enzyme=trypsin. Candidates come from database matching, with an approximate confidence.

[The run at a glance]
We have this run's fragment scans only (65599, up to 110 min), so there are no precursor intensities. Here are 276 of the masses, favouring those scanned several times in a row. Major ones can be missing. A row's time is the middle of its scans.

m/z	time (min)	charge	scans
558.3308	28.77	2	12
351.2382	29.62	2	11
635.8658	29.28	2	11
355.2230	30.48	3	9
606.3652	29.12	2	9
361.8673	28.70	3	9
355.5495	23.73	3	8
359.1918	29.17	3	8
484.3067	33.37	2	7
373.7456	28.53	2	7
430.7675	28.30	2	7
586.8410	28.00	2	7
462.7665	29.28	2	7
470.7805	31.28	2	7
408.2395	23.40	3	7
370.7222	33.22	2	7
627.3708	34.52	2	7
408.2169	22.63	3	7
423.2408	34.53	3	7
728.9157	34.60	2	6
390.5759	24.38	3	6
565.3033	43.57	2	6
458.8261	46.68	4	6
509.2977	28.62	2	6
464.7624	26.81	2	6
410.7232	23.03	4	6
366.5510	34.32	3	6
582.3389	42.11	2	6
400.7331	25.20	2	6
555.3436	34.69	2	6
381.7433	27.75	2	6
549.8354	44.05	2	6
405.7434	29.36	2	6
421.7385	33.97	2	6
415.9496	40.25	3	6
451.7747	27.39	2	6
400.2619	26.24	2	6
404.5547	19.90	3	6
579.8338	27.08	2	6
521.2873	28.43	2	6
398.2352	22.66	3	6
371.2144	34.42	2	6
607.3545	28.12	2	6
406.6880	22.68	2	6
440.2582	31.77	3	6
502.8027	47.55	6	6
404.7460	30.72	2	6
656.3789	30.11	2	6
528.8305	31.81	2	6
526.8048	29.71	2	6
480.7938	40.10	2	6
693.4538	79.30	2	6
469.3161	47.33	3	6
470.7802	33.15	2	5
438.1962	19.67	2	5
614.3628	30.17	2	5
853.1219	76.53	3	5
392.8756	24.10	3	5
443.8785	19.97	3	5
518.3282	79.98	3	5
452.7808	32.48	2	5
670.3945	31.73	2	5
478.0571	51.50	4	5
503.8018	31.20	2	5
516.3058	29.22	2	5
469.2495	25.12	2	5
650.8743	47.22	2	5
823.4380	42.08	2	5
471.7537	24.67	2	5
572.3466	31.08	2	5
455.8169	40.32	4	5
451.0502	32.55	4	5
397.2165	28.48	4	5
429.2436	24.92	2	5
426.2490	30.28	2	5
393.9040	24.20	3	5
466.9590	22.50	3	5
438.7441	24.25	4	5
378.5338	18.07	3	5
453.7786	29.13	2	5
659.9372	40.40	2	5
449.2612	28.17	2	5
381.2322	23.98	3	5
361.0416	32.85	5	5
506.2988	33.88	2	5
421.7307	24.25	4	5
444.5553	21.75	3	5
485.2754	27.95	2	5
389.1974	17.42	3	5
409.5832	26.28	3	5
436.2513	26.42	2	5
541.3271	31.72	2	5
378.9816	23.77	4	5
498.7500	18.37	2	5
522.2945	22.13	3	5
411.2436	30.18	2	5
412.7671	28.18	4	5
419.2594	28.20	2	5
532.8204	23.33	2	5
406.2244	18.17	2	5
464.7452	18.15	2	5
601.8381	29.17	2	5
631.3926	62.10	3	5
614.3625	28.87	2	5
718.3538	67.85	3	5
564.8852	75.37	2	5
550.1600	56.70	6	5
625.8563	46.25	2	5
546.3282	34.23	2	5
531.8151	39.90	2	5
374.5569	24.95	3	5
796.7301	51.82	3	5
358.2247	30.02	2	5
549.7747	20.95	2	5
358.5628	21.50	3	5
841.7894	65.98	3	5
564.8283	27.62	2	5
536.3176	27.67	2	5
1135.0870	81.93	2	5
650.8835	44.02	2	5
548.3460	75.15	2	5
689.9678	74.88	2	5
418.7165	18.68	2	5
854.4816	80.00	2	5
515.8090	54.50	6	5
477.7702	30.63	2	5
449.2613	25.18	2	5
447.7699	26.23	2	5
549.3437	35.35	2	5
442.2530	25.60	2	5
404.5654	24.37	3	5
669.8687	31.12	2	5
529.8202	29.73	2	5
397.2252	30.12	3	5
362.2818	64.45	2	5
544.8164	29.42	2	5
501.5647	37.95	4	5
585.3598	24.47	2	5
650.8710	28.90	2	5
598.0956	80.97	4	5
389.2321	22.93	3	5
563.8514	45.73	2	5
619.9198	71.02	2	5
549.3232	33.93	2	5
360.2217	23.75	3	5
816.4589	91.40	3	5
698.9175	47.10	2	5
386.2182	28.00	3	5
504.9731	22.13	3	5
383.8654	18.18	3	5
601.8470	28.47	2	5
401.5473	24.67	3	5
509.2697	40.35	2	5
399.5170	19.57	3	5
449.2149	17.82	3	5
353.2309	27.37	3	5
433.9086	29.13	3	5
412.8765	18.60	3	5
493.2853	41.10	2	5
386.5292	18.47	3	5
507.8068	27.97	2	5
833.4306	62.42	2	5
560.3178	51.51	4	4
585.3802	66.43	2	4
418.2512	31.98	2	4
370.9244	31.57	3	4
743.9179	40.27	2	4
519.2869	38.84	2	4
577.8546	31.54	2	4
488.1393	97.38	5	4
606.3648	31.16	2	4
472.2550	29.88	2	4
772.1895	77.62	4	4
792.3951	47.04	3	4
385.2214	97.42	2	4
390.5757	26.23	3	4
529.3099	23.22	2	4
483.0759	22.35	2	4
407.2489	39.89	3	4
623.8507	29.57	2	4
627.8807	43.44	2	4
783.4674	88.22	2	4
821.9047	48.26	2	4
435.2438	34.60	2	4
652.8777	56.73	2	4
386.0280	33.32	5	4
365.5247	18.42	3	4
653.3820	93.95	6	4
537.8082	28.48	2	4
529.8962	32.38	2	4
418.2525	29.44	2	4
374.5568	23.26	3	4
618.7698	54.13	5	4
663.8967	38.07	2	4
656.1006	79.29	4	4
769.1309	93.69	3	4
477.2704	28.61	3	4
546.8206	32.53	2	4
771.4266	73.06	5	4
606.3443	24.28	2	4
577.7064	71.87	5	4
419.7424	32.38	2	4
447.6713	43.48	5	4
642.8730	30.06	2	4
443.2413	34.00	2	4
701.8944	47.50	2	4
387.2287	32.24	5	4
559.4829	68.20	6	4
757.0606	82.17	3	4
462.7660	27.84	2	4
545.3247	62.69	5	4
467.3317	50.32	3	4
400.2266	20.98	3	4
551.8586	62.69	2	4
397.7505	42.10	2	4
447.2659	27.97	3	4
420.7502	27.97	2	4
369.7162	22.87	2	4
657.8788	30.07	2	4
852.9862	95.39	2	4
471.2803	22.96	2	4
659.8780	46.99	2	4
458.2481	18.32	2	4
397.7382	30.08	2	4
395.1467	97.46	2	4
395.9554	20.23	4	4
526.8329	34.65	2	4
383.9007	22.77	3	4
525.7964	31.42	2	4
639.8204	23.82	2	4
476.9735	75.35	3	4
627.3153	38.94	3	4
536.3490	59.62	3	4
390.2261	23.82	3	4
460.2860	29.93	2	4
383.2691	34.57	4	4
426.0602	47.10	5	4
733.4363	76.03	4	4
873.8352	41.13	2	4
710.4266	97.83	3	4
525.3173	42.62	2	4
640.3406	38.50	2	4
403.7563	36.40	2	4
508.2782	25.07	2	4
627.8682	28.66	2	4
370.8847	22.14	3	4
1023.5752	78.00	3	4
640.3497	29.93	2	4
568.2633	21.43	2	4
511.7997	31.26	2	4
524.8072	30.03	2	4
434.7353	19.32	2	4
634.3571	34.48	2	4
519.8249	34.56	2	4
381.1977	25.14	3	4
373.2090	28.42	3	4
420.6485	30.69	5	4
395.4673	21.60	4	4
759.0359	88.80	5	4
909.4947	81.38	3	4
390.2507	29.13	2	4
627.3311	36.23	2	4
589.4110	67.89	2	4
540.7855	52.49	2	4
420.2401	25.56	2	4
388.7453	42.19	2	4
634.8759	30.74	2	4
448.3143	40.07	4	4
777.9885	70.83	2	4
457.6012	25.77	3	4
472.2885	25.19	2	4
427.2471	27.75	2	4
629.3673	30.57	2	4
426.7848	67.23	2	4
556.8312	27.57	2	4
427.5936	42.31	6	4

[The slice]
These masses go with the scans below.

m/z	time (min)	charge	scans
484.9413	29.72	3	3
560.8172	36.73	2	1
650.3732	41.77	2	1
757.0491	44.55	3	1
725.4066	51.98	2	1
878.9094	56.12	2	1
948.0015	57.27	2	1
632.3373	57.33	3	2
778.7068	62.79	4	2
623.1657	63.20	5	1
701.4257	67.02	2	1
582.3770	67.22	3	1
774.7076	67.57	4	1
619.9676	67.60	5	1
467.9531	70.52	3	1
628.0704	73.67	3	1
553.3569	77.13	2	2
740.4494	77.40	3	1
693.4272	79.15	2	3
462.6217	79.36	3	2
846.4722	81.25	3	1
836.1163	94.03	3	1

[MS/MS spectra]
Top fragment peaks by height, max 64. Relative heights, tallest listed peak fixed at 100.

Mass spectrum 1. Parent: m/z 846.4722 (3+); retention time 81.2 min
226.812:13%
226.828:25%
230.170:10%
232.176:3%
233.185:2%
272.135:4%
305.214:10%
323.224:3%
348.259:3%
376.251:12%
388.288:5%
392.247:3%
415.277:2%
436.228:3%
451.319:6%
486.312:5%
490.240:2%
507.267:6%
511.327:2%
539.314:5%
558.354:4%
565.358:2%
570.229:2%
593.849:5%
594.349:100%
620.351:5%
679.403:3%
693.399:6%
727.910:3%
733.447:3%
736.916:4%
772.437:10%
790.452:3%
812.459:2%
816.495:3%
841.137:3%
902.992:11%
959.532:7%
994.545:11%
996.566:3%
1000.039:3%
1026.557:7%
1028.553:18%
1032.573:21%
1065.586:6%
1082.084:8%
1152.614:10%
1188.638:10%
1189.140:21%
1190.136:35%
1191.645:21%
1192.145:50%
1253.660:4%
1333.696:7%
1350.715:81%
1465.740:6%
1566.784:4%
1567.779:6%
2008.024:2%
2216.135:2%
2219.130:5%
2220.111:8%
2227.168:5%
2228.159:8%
Fragment assignments: 436.228 = y3 +FNR; 507.267 = y4 +A; 620.351 = y5 +I; 790.452 = y7 +GI; 994.545 = y9 +FG; 1065.586 = y10 +A; 1152.614 = y11 +S; 1253.660 = y12 +T; 1350.715 = y13 +P; 1465.740 = y14 +D; 1566.784 = y15 +T; 376.251 = b1 +[TMTpro]-A; 539.314 = b2 +Y; 486.312 = b3 2+ +K[TMTpro]; 594.349 = b5 2+ +TD; 693.399 = b7 2+ +PT; 736.916 = b8 2+ +S; 772.437 = b9 2+ +A; 902.992 = b12 2+ +FGG; 959.532 = b13 2+ +I; 272.135 = y2-NH3; 490.240 = y4-NH3; 1333.696 = y13-NH3; 727.910 = b8-H2O 2+; 348.259 = a1; 305.214 = whole tag; 1567.779 = y15 iso1
Proposed peptide: [TMTpro]-AYK[TMTpro]TDPTSAFGGIIAFNR (0.99)

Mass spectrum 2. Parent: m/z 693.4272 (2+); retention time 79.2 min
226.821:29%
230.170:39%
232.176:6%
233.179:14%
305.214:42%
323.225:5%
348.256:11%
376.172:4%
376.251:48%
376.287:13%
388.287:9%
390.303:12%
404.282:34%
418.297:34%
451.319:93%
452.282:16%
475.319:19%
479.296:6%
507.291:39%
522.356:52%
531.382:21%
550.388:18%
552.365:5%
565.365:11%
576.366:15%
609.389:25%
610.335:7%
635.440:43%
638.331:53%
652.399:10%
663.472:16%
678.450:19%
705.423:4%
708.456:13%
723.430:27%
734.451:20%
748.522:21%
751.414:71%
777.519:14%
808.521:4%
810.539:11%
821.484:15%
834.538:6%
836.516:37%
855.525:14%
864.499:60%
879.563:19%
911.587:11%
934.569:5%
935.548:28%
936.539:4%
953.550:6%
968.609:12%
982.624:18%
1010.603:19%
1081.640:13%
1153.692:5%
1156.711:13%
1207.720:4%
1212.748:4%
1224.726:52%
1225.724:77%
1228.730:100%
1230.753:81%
Fragment assignments: 451.319 = y1 +K[TMTpro]; 522.356 = y2 +A; 635.440 = y3 +L; 748.522 = y4 +L; 879.563 = y5 +M; 1010.603 = y6 +M; 376.251 = b1 +[TMTpro]-A; 507.291 = b2 +M; 638.331 = b3 +M; 751.414 = b4 +L; 864.499 = b5 +L; 348.256 = a1; 479.296 = a2; 610.335 = a3; 376.172 = internal-MML; 305.214 = whole tag
Proposed peptide: [TMTpro]-AMMLLAK[TMTpro] (0.99)
Likely interfering peptide: [TMTpro]-LIFVGTK[TMTpro] [z=2] - 531.382 = b2; 552.365 = y2; 609.389 = y3; 678.450 = b3; 708.456 = y4; 777.519 = b4; 834.538 = b5; 855.525 = y5; 968.609 = y6

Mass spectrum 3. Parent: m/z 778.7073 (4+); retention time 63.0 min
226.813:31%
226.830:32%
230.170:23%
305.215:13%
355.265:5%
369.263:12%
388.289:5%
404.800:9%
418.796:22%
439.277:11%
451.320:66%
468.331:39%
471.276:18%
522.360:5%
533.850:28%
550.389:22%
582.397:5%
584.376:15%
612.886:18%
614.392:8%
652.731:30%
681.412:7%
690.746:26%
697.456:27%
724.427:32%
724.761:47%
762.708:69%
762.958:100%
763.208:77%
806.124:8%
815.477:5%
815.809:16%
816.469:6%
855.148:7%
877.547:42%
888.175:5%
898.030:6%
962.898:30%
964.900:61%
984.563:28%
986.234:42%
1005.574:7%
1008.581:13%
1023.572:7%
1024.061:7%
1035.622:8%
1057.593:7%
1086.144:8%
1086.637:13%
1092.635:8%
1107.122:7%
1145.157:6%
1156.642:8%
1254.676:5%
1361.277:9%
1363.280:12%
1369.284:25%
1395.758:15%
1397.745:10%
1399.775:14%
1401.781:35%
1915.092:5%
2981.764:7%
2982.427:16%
Fragment assignments: 451.320 = y1 +K[TMTpro]; 550.389 = y2 +V; 697.456 = y3 +F; 471.276 = y5 2+ +PM[Oxidation]; 1156.642 = y7 +NT; 1023.572 = y13 2+; 369.263 = b1 2+ +[TMTpro]-K[TMTpro]; 418.796 = b2 2+ +V; 468.331 = b3 2+ +V; 533.850 = b4 2+ +M; 584.376 = b5 2+ +T; 612.886 = b6 2+ +G; 614.392 = b9 3+ +PSK[TMTpro]; 652.731 = b10 3+ +D; 1035.622 = b11 2+ +N; 690.746 = b11 3+; 1086.144 = b12 2+ +T; 724.427 = b12 3+; 877.547 = y5-CH4SO; 439.277 = y5-CH4SO 2+; 1092.635 = y7-CH4SO; 762.708 = parent-CH4SO 4+; 305.215 = whole tag; 724.761 = b12 3+ iso1; 762.958 = parent-CH4SO 4+ iso1; 763.208 = parent-CH4SO 4+ iso2; 1086.637 = b12 2+ iso1
Proposed peptide: [TMTpro]-K[TMTpro]VVMTGPSK[TMTpro]DNTPM[Oxidation]FVK[TMTpro] (0.99)

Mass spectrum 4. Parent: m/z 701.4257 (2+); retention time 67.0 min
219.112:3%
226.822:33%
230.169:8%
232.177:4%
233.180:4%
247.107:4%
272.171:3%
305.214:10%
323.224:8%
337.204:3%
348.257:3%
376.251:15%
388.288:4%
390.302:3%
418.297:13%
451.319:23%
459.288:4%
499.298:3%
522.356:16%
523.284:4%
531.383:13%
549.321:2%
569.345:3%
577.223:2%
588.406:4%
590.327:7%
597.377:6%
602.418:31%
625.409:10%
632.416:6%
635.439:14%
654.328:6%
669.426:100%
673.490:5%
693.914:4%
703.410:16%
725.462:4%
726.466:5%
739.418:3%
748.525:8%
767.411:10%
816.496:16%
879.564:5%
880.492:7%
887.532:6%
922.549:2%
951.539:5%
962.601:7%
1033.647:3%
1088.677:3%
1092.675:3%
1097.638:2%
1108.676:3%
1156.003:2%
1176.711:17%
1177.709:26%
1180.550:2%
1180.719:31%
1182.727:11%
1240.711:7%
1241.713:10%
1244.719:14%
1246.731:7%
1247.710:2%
Relative to scan 2, this peptide measures about 16.00 Da heavier. Recurring here: scan 2's b1, y1, y2, y3, y4 and y5. Moved by the same mass: that scan's b2 to 523.284, b3 to 654.328, b4 to 767.411, b5 to 880.492.
Fragment assignments: 451.319 = y1 +K[TMTpro]; 522.356 = y2 +A; 635.439 = y3 +L; 748.525 = y4 +L; 879.564 = y5 +M; 376.251 = b1 +[TMTpro]-A; 523.284 = b2 +M[Oxidation]; 654.328 = b3 +M; 767.411 = b4 +L; 880.492 = b5 +L; 951.539 = b6 +A; 962.601 = y6-CH4SO; 459.288 = b2-CH4SO; 590.327 = b3-CH4SO; 703.410 = b4-CH4SO; 816.496 = b5-CH4SO; 887.532 = b6-CH4SO; 348.257 = a1; 739.418 = a4; 669.426 = parent-CH4SO 2+; 305.214 = whole tag
Proposed peptide: [TMTpro]-AM[Oxidation]MLLAK[TMTpro] (0.99)

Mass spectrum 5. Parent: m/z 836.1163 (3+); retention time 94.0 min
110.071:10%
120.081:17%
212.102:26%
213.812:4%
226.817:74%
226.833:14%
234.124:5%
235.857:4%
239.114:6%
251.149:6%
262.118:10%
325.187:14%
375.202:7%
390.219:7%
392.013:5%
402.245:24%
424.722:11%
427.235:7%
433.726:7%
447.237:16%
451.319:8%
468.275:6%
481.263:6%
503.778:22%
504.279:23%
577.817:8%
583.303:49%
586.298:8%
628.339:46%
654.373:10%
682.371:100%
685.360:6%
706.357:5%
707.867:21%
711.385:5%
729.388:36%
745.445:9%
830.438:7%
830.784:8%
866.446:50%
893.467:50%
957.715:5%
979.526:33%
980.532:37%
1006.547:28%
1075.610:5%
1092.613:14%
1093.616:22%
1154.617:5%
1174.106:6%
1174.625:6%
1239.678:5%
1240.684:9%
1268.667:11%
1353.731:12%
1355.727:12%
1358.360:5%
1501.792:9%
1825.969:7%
Fragment assignments: 402.245 = y4; 628.339 = y6 +PE; 729.388 = y7 +T; 866.446 = y8 +H; 433.726 = y8 2+; 979.526 = y9 +L; 1092.613 = y10 +L; 1239.678 = y11 +F; 1353.731 = y12 +N; 468.275 = b1 +[TMTpro]-Y; 583.303 = b2 +D; 682.371 = b3 +V; 893.467 = b5 +PN; 1006.547 = b6 +L; 424.722 = y8-H2O 2+; 481.263 = y9-H2O 2+; 654.373 = a3; 830.438 = parent-NH3 3+; 212.102 = internal-PN; 234.124 = internal-FN-CO; 239.114 = internal-HT; 251.149 = internal-LH; 262.118 = internal-FN; 325.187 = internal-PNL; 375.202 = internal-NLF; 586.298 = internal-PNLFN; 110.071 = immonium H; 120.081 = immonium F; 980.532 = y9 iso1
Proposed peptide: [TMTpro]-YDVPNLFNFLLHTPEGGLR (0.99)

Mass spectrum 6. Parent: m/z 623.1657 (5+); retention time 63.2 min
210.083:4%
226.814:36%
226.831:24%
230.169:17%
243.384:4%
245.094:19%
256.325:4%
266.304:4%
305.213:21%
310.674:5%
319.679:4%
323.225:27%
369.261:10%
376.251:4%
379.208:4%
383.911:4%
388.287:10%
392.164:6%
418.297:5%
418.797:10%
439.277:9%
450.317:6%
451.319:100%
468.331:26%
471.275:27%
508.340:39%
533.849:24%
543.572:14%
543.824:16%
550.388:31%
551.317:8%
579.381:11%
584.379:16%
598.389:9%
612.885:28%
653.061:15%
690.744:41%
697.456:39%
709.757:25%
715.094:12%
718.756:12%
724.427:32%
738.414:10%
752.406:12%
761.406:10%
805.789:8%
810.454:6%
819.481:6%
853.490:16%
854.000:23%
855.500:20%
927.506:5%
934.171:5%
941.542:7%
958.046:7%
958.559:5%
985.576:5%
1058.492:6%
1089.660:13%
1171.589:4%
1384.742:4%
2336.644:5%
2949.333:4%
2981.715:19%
Same neutral mass as scan 3, in a different charge state and at about the same time. Shared peaks include scan 3's b5 2+, b6 2+, b11 3+, b12 3+, y1, y2, y3 and y5 2+.
Fragment assignments: 451.319 = y1 +K[TMTpro]; 550.388 = y2 +V; 697.456 = y3 +F; 941.542 = y5 +PM[Oxidation]; 471.275 = y5 2+; 369.261 = b1 2+ +[TMTpro]-K[TMTpro]; 418.797 = b2 2+ +V; 468.331 = b3 2+ +V; 533.849 = b4 2+ +M; 584.379 = b5 2+ +T; 612.885 = b6 2+ +G; 690.744 = b11 3+; 724.427 = b12 3+ +T; 805.789 = b14 3+ +PM[Oxidation]; 439.277 = y5-CH4SO 2+; 245.094 = internal-PM[Oxidation]; 392.164 = internal-PM[Oxidation]F; 305.213 = whole tag
Proposed peptide: [TMTpro]-K[TMTpro]VVMTGPSK[TMTpro]DNTPM[Oxidation]FVK[TMTpro] (0.99)

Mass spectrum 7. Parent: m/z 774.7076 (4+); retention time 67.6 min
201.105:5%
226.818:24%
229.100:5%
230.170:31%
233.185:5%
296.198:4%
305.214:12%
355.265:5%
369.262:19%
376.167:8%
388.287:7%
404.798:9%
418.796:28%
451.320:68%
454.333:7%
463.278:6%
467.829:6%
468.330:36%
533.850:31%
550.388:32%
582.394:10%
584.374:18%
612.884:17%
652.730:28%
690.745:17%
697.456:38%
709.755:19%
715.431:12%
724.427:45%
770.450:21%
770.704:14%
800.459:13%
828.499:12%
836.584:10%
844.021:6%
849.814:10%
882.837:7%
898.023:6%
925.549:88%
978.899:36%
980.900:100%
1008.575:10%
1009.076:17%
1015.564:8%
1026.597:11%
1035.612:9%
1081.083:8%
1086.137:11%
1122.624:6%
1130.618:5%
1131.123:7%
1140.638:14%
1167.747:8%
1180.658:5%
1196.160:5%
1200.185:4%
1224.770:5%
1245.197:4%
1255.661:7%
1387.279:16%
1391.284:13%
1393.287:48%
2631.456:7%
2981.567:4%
Compared with scan 6, the neutral mass is about 15.99 Da lighter. The peaks in common include scan 6's b4 2+, b5 2+, b6 2+, b11 3+, b12 3+, y1, y2 and y3. Moved by the same mass, divided by the ion's charge: scan 6's b14 3+ to 800.459, y5 to 925.549, y5 2+ to 463.278.
Fragment assignments: 451.320 = y1 +K[TMTpro]; 550.388 = y2 +V; 697.456 = y3 +F; 828.499 = y4 +M; 925.549 = y5 +P; 463.278 = y5 2+; 1026.597 = y6 +T; 1140.638 = y7 +N; 1255.661 = y8 +D; 1015.564 = y13 2+; 1081.083 = y14 2+ +M; 1130.618 = y15 2+ +V; 369.262 = b1 2+ +[TMTpro]-K[TMTpro]; 836.584 = b2 +V; 418.796 = b2 2+; 468.330 = b3 2+ +V; 533.850 = b4 2+ +M; 1167.747 = b5 +T; 584.374 = b5 2+; 1224.770 = b6 +G; 612.884 = b6 2+; 652.730 = b10 3+; 1035.612 = b11 2+ +N; 690.745 = b11 3+; 1086.137 = b12 2+ +T; 724.427 = b12 3+; 1200.185 = b14 2+ +PM; 800.459 = b14 3+; 1122.624 = y7-H2O; 770.450 = parent-NH3 4+; 201.105 = internal-PM-CO; 229.100 = internal-PM; 376.167 = internal-PMF; 305.214 = whole tag; 770.704 = parent-NH3 4+ iso1; 1131.123 = y15 2+ iso1
Proposed peptide: [TMTpro]-K[TMTpro]VVMTGPSK[TMTpro]DNTPMFVK[TMTpro] (0.99)

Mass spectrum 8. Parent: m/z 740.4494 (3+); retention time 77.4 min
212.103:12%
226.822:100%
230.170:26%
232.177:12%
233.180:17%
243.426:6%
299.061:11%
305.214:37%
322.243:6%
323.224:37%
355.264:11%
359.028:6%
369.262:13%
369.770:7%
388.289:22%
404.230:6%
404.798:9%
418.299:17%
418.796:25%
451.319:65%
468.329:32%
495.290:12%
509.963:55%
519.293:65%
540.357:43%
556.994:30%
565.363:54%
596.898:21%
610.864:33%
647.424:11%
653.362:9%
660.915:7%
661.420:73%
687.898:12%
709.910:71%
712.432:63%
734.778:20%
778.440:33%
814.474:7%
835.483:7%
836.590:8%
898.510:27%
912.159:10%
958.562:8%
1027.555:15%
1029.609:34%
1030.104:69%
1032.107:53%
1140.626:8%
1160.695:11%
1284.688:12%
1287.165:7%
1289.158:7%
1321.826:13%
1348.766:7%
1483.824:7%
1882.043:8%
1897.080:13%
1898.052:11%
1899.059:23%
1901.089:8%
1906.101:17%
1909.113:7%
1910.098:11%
Fragment assignments: 451.319 = y1 +K[TMTpro]; 565.363 = y2 +N; 712.432 = y3 +F; 898.510 = y4 +W; 1027.555 = y5 +E; 1140.626 = y6 +I; 1284.688 = y8 +GS; 369.262 = b1 2+ +[TMTpro]-K[TMTpro]; 836.590 = b2 +V; 418.796 = b2 2+; 468.329 = b3 2+ +V; 540.357 = b5 2+ +GS; 596.898 = b6 2+ +I; 1321.826 = b7 +E; 661.420 = b7 2+; 734.778 = parent-NH3 3+; 305.214 = whole tag
Proposed peptide: [TMTpro]-K[TMTpro]VVGSIEWFNK[TMTpro] (0.99)

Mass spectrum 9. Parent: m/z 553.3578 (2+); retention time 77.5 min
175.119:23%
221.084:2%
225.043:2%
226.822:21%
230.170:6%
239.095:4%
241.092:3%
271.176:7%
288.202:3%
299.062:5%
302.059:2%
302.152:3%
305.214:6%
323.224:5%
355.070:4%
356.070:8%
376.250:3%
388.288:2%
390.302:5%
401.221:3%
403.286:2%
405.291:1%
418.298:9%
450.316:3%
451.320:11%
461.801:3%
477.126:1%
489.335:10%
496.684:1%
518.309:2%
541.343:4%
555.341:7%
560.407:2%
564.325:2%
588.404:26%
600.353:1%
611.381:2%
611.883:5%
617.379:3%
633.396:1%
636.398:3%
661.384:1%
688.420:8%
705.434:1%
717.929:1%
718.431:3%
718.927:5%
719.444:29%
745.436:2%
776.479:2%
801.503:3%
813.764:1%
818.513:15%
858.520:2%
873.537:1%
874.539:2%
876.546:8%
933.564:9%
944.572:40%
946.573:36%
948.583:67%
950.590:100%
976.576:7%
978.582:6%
Fragment assignments: 175.119 = y1 +R; 288.202 = y2 +L; 518.309 = y4 +MV; 617.379 = y5 +V; 688.420 = y6 +A; 418.298 = b1 +[TMTpro]-L; 489.335 = b2 +A; 588.404 = b3 +V; 719.444 = b4 +M; 818.513 = b5 +V; 271.176 = y2-NH3; 600.353 = y5-NH3; 390.302 = a1; 560.407 = a3; 302.152 = internal-AVM; 401.221 = internal-AVMV; 305.214 = whole tag
Proposed peptide: [TMTpro]-LAVMVLR (0.99)

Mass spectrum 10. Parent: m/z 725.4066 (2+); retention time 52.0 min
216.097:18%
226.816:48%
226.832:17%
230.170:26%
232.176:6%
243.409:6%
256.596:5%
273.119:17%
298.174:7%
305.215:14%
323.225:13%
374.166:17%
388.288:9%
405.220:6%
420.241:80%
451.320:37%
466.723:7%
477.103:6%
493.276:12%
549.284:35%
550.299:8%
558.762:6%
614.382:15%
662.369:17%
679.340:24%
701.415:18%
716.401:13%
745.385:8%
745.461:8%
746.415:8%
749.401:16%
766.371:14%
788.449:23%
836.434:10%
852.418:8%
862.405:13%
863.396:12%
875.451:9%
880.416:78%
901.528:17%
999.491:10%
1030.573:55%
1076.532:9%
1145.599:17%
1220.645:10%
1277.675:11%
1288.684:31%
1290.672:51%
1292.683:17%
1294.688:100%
Fragment assignments: 451.320 = y1 +K[TMTpro]; 614.382 = y2 +Y; 701.415 = y3 +S; 1030.573 = y6 +ISE; 420.241 = b1 +[TMTpro]-D; 749.401 = b4 +ISE; 836.434 = b5 +S; 999.491 = b6 +Y; 716.401 = parent-H2O 2+; 305.215 = whole tag
Proposed peptide: [TMTpro]-DISESYK[TMTpro] (0.30) or [TMTpro]-DIESSYK[TMTpro] (0.10)

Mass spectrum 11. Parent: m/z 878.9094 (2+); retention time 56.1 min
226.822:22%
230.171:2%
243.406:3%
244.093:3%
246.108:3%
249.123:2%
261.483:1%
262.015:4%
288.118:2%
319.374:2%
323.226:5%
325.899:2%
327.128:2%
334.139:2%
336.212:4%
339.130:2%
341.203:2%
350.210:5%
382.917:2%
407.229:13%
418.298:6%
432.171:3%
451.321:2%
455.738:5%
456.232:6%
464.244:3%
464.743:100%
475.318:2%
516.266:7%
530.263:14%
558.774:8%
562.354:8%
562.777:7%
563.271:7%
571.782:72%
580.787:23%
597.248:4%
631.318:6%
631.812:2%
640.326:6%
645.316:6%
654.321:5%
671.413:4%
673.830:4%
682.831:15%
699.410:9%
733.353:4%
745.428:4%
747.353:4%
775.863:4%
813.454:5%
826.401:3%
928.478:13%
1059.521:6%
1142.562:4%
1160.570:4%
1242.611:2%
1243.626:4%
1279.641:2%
Fragment assignments: 597.248 = y6; 418.298 = b1 +[TMTpro]-L; 475.318 = b2 +G; 562.354 = b3 +S; 699.410 = b4 +H; 813.454 = b5 +N; 928.478 = b6 +D; 1059.521 = b7 +M; 530.263 = b7 2+; 1160.570 = b8 +T; 580.787 = b8 2+; 654.321 = b9 2+ +F; 682.831 = b10 2+ +G; 747.353 = b11 2+ +E; 775.863 = b12 2+ +G; 246.108 = y3-H2O; 432.171 = y5-H2O; 1142.562 = b8-H2O; 571.782 = b8-H2O 2+; 645.316 = b9-H2O 2+; 673.830 = b10-H2O 2+; 671.413 = a4; 244.093 = internal-GEG; 249.123 = internal-TF; 288.118 = internal-EGT; 334.139 = internal-FGE
Proposed peptide: [TMTpro]-LGSHNDMTFGEGTS (0.99)

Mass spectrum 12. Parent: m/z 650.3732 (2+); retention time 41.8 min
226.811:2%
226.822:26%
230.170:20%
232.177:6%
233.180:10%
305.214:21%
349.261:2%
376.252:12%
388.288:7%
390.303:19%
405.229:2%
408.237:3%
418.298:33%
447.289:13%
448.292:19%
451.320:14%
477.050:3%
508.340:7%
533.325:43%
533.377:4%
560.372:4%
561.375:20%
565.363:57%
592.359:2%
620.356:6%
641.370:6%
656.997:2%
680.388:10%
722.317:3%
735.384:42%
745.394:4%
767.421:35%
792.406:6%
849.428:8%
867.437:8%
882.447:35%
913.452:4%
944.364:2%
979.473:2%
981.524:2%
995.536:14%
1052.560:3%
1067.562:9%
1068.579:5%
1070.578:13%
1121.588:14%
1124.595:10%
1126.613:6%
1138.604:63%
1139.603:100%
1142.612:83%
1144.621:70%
Fragment assignments: 451.320 = y1 +K[TMTpro]; 508.340 = y2 +G; 565.363 = y3 +G; 680.388 = y4 +D; 767.421 = y5 +S; 882.447 = y6 +D; 418.298 = b1 +[TMTpro]-I; 533.325 = b2 +D; 620.356 = b3 +S; 735.384 = b4 +D; 792.406 = b5 +G; 849.428 = b6 +G; 390.303 = a1; 592.359 = a3; 641.370 = parent-H2O 2+; 305.214 = whole tag
Proposed peptide: [TMTpro]-IDSDGGK[TMTpro] (0.99)

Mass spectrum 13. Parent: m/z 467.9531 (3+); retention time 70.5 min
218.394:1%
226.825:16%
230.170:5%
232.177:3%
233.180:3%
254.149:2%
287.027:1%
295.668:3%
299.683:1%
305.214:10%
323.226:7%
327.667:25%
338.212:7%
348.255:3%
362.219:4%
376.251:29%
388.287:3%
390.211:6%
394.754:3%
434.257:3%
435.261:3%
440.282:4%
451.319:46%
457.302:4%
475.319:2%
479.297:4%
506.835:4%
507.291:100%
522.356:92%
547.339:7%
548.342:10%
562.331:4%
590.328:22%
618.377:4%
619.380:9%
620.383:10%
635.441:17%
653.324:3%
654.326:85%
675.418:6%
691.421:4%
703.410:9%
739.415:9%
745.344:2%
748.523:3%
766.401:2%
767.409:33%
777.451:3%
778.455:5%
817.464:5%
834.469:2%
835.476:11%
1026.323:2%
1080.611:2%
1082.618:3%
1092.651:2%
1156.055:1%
The same neutral mass as scan 4, at another charge, but 4 min later. A modification may sit on another residue here, which would move the fragments between the two sites. Recurring here: scan 4's b1, b3, b4, y1, y2, y3 and y4.
Fragment assignments: 451.319 = y1 +K[TMTpro]; 522.356 = y2 +A; 635.441 = y3 +L; 748.523 = y4 +L; 376.251 = b1 +[TMTpro]-A; 507.291 = b2 +M; 654.326 = b3 +M[Oxidation]; 767.409 = b4 +L; 590.328 = b3-CH4SO; 703.410 = b4-CH4SO; 348.255 = a1; 479.297 = a2; 739.415 = a4; 305.214 = whole tag
Proposed peptide: [TMTpro]-AMM[Oxidation]LLAK[TMTpro] (0.99)

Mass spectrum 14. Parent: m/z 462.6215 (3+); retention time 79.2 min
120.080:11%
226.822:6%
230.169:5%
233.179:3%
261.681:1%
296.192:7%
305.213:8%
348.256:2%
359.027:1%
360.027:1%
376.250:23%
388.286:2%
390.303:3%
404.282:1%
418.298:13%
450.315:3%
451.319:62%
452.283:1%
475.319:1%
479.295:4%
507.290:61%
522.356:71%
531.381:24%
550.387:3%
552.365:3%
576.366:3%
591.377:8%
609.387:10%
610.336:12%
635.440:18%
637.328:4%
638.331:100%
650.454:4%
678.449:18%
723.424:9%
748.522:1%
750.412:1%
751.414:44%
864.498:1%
The same neutral mass as scan 2, in a different charge state and at about the same time. Shared peaks include that scan's b2, b3, b4, b5, y1, y2, y3 and y4.
Fragment assignments: 451.319 = y1 +K[TMTpro]; 522.356 = y2 +A; 261.681 = y2 2+; 635.440 = y3 +L; 748.522 = y4 +L; 376.250 = b1 +[TMTpro]-A; 507.290 = b2 +M; 638.331 = b3 +M; 751.414 = b4 +L; 864.498 = b5 +L; 348.256 = a1; 479.295 = a2; 610.336 = a3; 723.424 = a4; 305.213 = whole tag
Proposed peptide: [TMTpro]-AMMLLAK[TMTpro] (0.99)

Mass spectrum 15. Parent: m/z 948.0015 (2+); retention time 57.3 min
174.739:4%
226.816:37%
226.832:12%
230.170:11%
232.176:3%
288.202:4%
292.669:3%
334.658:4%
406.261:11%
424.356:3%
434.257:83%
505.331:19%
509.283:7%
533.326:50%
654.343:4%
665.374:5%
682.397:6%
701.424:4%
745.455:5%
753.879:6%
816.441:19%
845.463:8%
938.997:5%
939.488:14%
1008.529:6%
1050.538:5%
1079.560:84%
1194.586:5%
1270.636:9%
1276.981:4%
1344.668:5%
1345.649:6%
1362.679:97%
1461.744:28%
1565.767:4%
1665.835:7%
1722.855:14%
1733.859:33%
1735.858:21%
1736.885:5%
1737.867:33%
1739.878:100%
Fragment assignments: 288.202 = y2 +LR; 682.397 = y6; 845.463 = y7 +Y; 1008.529 = y8 +Y; 1079.560 = y9 +A; 1194.586 = y10 +D; 1362.679 = y12 +PA; 1461.744 = y13 +V; 434.257 = b1 +[TMTpro]-E; 533.326 = b2 +V; 816.441 = b5 +PAD; 1050.538 = b7 +AY; 1270.636 = b9 +YG; 753.879 = b11 2+ +VH; 509.283 = y4-NH3; 665.374 = y6-NH3; 1344.668 = y12-H2O; 1345.649 = y12-NH3; 406.261 = a1; 505.331 = a2; 938.997 = parent-H2O 2+; 939.488 = parent-NH3 2+
Proposed peptide: [TMTpro]-EVPADAYYGVHTLR (0.99)

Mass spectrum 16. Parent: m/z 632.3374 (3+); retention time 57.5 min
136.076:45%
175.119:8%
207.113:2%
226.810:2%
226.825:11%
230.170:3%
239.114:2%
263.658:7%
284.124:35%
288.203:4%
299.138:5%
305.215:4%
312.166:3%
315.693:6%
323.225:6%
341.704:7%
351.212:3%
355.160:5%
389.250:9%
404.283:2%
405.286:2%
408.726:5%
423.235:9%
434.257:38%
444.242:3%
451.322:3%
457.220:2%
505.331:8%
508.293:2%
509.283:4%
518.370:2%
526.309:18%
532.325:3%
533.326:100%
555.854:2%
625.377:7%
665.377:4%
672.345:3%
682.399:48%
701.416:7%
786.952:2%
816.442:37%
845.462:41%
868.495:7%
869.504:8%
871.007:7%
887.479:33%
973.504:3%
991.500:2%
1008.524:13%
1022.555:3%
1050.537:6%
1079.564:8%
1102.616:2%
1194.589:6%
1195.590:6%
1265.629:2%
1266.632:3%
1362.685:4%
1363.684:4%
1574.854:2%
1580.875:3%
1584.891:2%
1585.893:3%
The same neutral mass as scan 15, in a different charge state and at about the same time. Shared peaks include that scan's b7, y2, y6, y7, y8, y9, y10 and y12.
Fragment assignments: 175.119 = y1 +R; 288.203 = y2 +L; 389.250 = y3 +T; 526.309 = y4 +H; 263.658 = y4 2+; 625.377 = y5 +V; 682.399 = y6 +G; 341.704 = y6 2+; 845.462 = y7 +Y; 423.235 = y7 2+; 1008.524 = y8 +Y; 1079.564 = y9 +A; 1194.589 = y10 +D; 1265.629 = y11 +A; 1362.685 = y12 +P; 434.257 = b1 +[TMTpro]-E; 533.326 = b2 +V; 701.416 = b4 +PA; 816.442 = b5 +D; 887.479 = b6 +A; 1050.537 = b7 +Y; 508.293 = y4-H2O; 509.283 = y4-NH3; 665.377 = y6-NH3; 991.500 = y8-NH3; 1195.590 = b8-H2O; 505.331 = a2; 239.114 = internal-HT; 284.124 = internal-PAD; 355.160 = internal-PADA; 457.220 = internal-YGVH; 136.076 = immonium Y; 305.215 = whole tag; 1266.632 = y11 iso1; 1363.684 = y12 iso1
Proposed peptide: [TMTpro]-EVPADAYYGVHTLR (0.99)

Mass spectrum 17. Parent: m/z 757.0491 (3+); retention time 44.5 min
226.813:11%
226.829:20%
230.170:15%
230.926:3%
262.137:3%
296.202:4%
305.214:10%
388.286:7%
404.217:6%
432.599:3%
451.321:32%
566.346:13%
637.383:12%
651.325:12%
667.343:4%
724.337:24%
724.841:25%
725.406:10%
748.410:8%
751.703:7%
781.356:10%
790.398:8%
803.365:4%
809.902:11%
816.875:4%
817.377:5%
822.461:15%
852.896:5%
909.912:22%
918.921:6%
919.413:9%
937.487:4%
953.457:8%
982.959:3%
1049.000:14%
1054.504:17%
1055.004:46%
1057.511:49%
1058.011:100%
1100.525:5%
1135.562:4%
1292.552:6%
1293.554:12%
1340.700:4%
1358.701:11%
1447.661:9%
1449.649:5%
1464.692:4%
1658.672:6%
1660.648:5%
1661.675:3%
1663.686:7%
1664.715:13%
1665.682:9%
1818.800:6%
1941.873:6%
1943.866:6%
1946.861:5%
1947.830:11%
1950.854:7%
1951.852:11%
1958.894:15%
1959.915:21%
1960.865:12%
Fragment assignments: 451.321 = y1 +K[TMTpro]; 566.346 = y2 +D; 637.383 = y3 +A; 822.461 = y5 +NA; 937.487 = y6 +D; 809.902 = y11 2+; 651.325 = b4; 404.217 = b5 2+ +R; 1447.661 = b10; 724.337 = b10 2+; 781.356 = b11 2+ +N; 816.875 = b12 2+ +A; 1818.800 = b14 +AD; 909.912 = b14 2+; 1135.562 = y8-NH3; 790.398 = b5-NH3; 953.457 = b6-NH3; 1100.525 = b7-NH3; 305.214 = whole tag; 724.841 = b10 2+ iso1; 817.377 = b12 2+ iso1
Proposed peptide: [TMTpro]-GSSDRYFQSDNAADK[TMTpro] (0.99)

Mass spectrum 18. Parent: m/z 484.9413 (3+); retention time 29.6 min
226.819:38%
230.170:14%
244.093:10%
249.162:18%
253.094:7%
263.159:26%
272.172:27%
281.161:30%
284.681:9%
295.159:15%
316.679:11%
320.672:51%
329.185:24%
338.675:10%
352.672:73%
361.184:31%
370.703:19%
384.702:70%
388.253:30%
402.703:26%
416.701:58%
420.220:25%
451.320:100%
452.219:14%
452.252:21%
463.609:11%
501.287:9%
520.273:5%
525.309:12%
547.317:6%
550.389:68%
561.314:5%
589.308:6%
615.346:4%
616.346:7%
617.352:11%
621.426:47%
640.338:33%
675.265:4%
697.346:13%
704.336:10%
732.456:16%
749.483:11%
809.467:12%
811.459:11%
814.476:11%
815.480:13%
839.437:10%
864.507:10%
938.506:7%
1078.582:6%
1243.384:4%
Fragment assignments: 451.320 = y1 +K[TMTpro]; 550.389 = y2 +V; 621.426 = y3 +A; 749.483 = y4 +Q; 864.507 = y5 +D; 501.287 = y6 2+ +H; 452.252 = b1 +[TMTpro]-M[Oxidation]; 589.308 = b2 +H; 295.159 = b2 2+; 704.336 = b3 +D; 352.672 = b3 2+; 416.701 = b4 2+ +Q; 452.219 = b5 2+ +A; 732.456 = y4-NH3; 525.309 = b2-CH4SO; 640.338 = b3-CH4SO; 839.437 = b5-CH4SO; 938.506 = b6-CH4SO; 561.314 = a2; 463.609 = parent-CH4SO 3+; 244.093 = internal-DQ; 253.094 = internal-HD
Proposed peptide: [TMTpro]-M[Oxidation]HDQAVK[TMTpro] (0.99)

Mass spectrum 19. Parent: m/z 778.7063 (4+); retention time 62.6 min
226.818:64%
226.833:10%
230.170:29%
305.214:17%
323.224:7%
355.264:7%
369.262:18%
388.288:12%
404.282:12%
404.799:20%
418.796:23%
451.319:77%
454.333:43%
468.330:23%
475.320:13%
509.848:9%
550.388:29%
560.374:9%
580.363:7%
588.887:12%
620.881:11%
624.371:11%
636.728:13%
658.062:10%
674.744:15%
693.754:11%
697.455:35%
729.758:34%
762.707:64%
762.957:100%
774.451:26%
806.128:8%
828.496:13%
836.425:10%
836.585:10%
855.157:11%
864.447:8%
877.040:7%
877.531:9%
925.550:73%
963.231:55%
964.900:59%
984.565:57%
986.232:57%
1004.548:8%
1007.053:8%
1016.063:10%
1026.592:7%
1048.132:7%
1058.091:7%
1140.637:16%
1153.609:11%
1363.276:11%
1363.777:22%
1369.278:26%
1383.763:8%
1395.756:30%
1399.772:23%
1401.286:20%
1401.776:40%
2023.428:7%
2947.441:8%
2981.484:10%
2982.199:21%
Same neutral mass as scan 6, in a different charge state. A modification may sit on another residue here, which would move the fragments between the two sites. The peaks in common include scan 6's b1 2+, b2 2+, b3 2+, y1, y2 and y3.
Fragment assignments: 451.319 = y1 +K[TMTpro]; 550.388 = y2 +V; 697.455 = y3 +F; 828.496 = y4 +M; 925.550 = y5 +P; 1026.592 = y6 +T; 1140.637 = y7 +N; 369.262 = b1 2+ +[TMTpro]-K[TMTpro]; 836.585 = b2 +V; 418.796 = b2 2+; 468.330 = b3 2+ +V; 620.881 = b6 2+ +M[Oxidation]TG; 658.062 = b10 3+; 729.758 = b12 3+ +NT; 1007.053 = y13-NH3 2+; 762.707 = parent-CH4SO 4+; 774.451 = parent-NH3 4+; 305.214 = whole tag; 762.957 = parent-CH4SO 4+ iso1
Proposed peptide: [TMTpro]-K[TMTpro]VVM[Oxidation]TGPSK[TMTpro]DNTPMFVK[TMTpro] (0.99)

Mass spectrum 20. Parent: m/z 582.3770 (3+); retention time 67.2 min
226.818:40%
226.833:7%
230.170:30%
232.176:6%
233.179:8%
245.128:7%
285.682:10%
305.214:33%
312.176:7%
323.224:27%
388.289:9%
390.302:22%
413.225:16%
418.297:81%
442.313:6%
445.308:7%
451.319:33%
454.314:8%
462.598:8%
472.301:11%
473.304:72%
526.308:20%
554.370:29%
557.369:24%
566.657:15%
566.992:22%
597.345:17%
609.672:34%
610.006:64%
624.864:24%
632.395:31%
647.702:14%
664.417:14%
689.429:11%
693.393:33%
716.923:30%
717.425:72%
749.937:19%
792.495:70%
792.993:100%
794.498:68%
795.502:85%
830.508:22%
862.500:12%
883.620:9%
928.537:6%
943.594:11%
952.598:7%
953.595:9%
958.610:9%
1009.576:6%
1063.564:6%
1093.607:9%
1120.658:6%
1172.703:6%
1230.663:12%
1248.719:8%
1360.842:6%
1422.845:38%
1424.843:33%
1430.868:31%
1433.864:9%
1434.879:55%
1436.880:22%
Fragment assignments: 451.319 = y1 +K[TMTpro]; 883.620 = y2 +K[TMTpro]; 442.313 = y2 2+; 557.369 = y4 2+ +MV; 664.417 = y6 2+ +VD; 418.297 = b1 +[TMTpro]-L; 632.395 = b3 +VD; 862.500 = b5 +MV; 390.302 = a1; 305.214 = whole tag
Proposed peptide: [TMTpro]-LVDMVK[TMTpro]K[TMTpro] (0.75)

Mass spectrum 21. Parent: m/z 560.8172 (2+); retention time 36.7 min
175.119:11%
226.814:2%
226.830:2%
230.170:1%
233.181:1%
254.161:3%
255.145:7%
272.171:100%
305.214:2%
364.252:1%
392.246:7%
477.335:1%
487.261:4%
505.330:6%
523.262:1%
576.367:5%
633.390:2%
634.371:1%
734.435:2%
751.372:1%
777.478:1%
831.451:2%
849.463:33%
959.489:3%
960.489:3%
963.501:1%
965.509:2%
Fragment assignments: 175.119 = y1 +R; 272.171 = y2 +P; 392.246 = b1 +[TMTpro]-S; 505.330 = b2 +L; 576.367 = b3 +A; 633.390 = b4 +G; 734.435 = b5 +T; 849.463 = b6 +D; 254.161 = y2-H2O; 255.145 = y2-NH3; 831.451 = b6-H2O; 364.252 = a1; 477.335 = a2; 305.214 = whole tag
Proposed peptide: [TMTpro]-SLAGTDPR (0.99)

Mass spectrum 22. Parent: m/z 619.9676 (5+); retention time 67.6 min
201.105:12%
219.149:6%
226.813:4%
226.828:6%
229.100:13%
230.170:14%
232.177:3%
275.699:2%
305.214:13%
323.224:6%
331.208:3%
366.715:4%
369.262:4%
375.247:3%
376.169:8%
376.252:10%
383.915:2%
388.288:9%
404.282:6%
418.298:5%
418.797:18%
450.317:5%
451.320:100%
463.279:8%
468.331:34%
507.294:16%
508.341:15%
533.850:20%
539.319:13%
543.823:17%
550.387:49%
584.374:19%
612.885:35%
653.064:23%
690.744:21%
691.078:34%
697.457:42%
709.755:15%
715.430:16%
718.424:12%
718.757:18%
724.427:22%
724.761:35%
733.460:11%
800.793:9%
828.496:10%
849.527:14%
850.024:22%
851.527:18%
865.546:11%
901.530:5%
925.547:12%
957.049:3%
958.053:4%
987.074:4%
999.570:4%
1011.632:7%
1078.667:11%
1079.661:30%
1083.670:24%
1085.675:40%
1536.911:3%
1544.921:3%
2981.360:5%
Same neutral mass as scan 7, at another charge and at about the same time. The peaks in common include scan 7's b11 3+, b12 3+, y1, y2, y3, y4, y5 and y5 2+.
Fragment assignments: 451.320 = y1 +K[TMTpro]; 550.387 = y2 +V; 275.699 = y2 2+; 697.457 = y3 +F; 828.496 = y4 +M; 925.547 = y5 +P; 463.279 = y5 2+; 369.262 = b1 2+ +[TMTpro]-K[TMTpro]; 418.797 = b2 2+ +V; 468.331 = b3 2+ +V; 533.850 = b4 2+ +M; 584.374 = b5 2+ +T; 612.885 = b6 2+ +G; 690.744 = b11 3+; 724.427 = b12 3+ +T; 201.105 = internal-PM-CO; 229.100 = internal-PM; 376.169 = internal-PMF; 305.214 = whole tag; 691.078 = b11 3+ iso1; 724.761 = b12 3+ iso1
Proposed peptide: [TMTpro]-K[TMTpro]VVMTGPSK[TMTpro]DNTPMFVK[TMTpro] (0.99)

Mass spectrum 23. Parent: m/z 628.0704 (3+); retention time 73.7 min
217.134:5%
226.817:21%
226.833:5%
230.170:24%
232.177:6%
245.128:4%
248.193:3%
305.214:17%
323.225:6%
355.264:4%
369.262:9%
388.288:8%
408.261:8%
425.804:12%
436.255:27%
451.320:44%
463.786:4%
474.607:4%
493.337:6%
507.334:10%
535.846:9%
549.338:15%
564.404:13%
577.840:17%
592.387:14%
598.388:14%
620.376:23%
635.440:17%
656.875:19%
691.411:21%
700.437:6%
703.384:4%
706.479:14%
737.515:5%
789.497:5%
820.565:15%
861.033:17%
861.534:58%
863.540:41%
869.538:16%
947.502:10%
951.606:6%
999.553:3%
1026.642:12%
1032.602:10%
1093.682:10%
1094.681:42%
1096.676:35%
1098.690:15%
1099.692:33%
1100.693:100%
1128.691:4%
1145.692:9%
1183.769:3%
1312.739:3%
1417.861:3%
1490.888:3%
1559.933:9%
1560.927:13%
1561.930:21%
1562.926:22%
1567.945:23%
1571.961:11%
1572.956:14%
Fragment assignments: 451.320 = y1 +K[TMTpro]; 598.388 = y2 +F; 869.538 = y5 +GLT; 1032.602 = y6 +Y; 1145.692 = y7 +L; 737.515 = b1 +[TMTpro]-K[TMTpro]; 369.262 = b1 2+; 425.804 = b2 2+ +L; 507.334 = b3 2+ +Y; 535.846 = b4 2+ +G; 1183.769 = b5 +L; 592.387 = b5 2+; 305.214 = whole tag
Proposed peptide: [TMTpro]-K[TMTpro]LYGLTFK[TMTpro] (0.99)

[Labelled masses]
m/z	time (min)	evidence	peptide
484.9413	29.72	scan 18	[TMTpro]-M[Oxidation]HDQAVK[TMTpro]
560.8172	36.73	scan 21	[TMTpro]-SLAGTDPR
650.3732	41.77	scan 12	[TMTpro]-IDSDGGK[TMTpro]
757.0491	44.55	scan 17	[TMTpro]-GSSDRYFQSDNAADK[TMTpro]
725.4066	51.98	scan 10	[TMTpro]-DISESYK[TMTpro] (only a guess)
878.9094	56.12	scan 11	[TMTpro]-LGSHNDMTFGEGTS
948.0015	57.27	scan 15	[TMTpro]-EVPADAYYGVHTLR
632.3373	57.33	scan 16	[TMTpro]-EVPADAYYGVHTLR
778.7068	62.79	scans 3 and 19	[TMTpro]-K[TMTpro]VVMTGPSK[TMTpro]DNTPM[Oxidation]FVK[TMTpro]
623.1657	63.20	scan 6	[TMTpro]-K[TMTpro]VVMTGPSK[TMTpro]DNTPM[Oxidation]FVK[TMTpro]
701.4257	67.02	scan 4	[TMTpro]-AM[Oxidation]MLLAK[TMTpro]
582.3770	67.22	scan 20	[TMTpro]-LVDMVK[TMTpro]K[TMTpro] (uncertain)
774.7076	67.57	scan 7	[TMTpro]-K[TMTpro]VVMTGPSK[TMTpro]DNTPMFVK[TMTpro]
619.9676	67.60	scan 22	[TMTpro]-K[TMTpro]VVMTGPSK[TMTpro]DNTPMFVK[TMTpro]
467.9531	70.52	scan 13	[TMTpro]-AMM[Oxidation]LLAK[TMTpro]
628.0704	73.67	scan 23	[TMTpro]-K[TMTpro]LYGLTFK[TMTpro]
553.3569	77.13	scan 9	[TMTpro]-LAVMVLR
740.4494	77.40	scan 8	[TMTpro]-K[TMTpro]VVGSIEWFNK[TMTpro]
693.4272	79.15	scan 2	[TMTpro]-AMMLLAK[TMTpro]
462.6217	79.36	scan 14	[TMTpro]-AMMLLAK[TMTpro]
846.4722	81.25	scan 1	[TMTpro]-AYK[TMTpro]TDPTSAFGGIIAFNR
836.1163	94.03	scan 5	[TMTpro]-YDVPNLFNFLLHTPEGGLR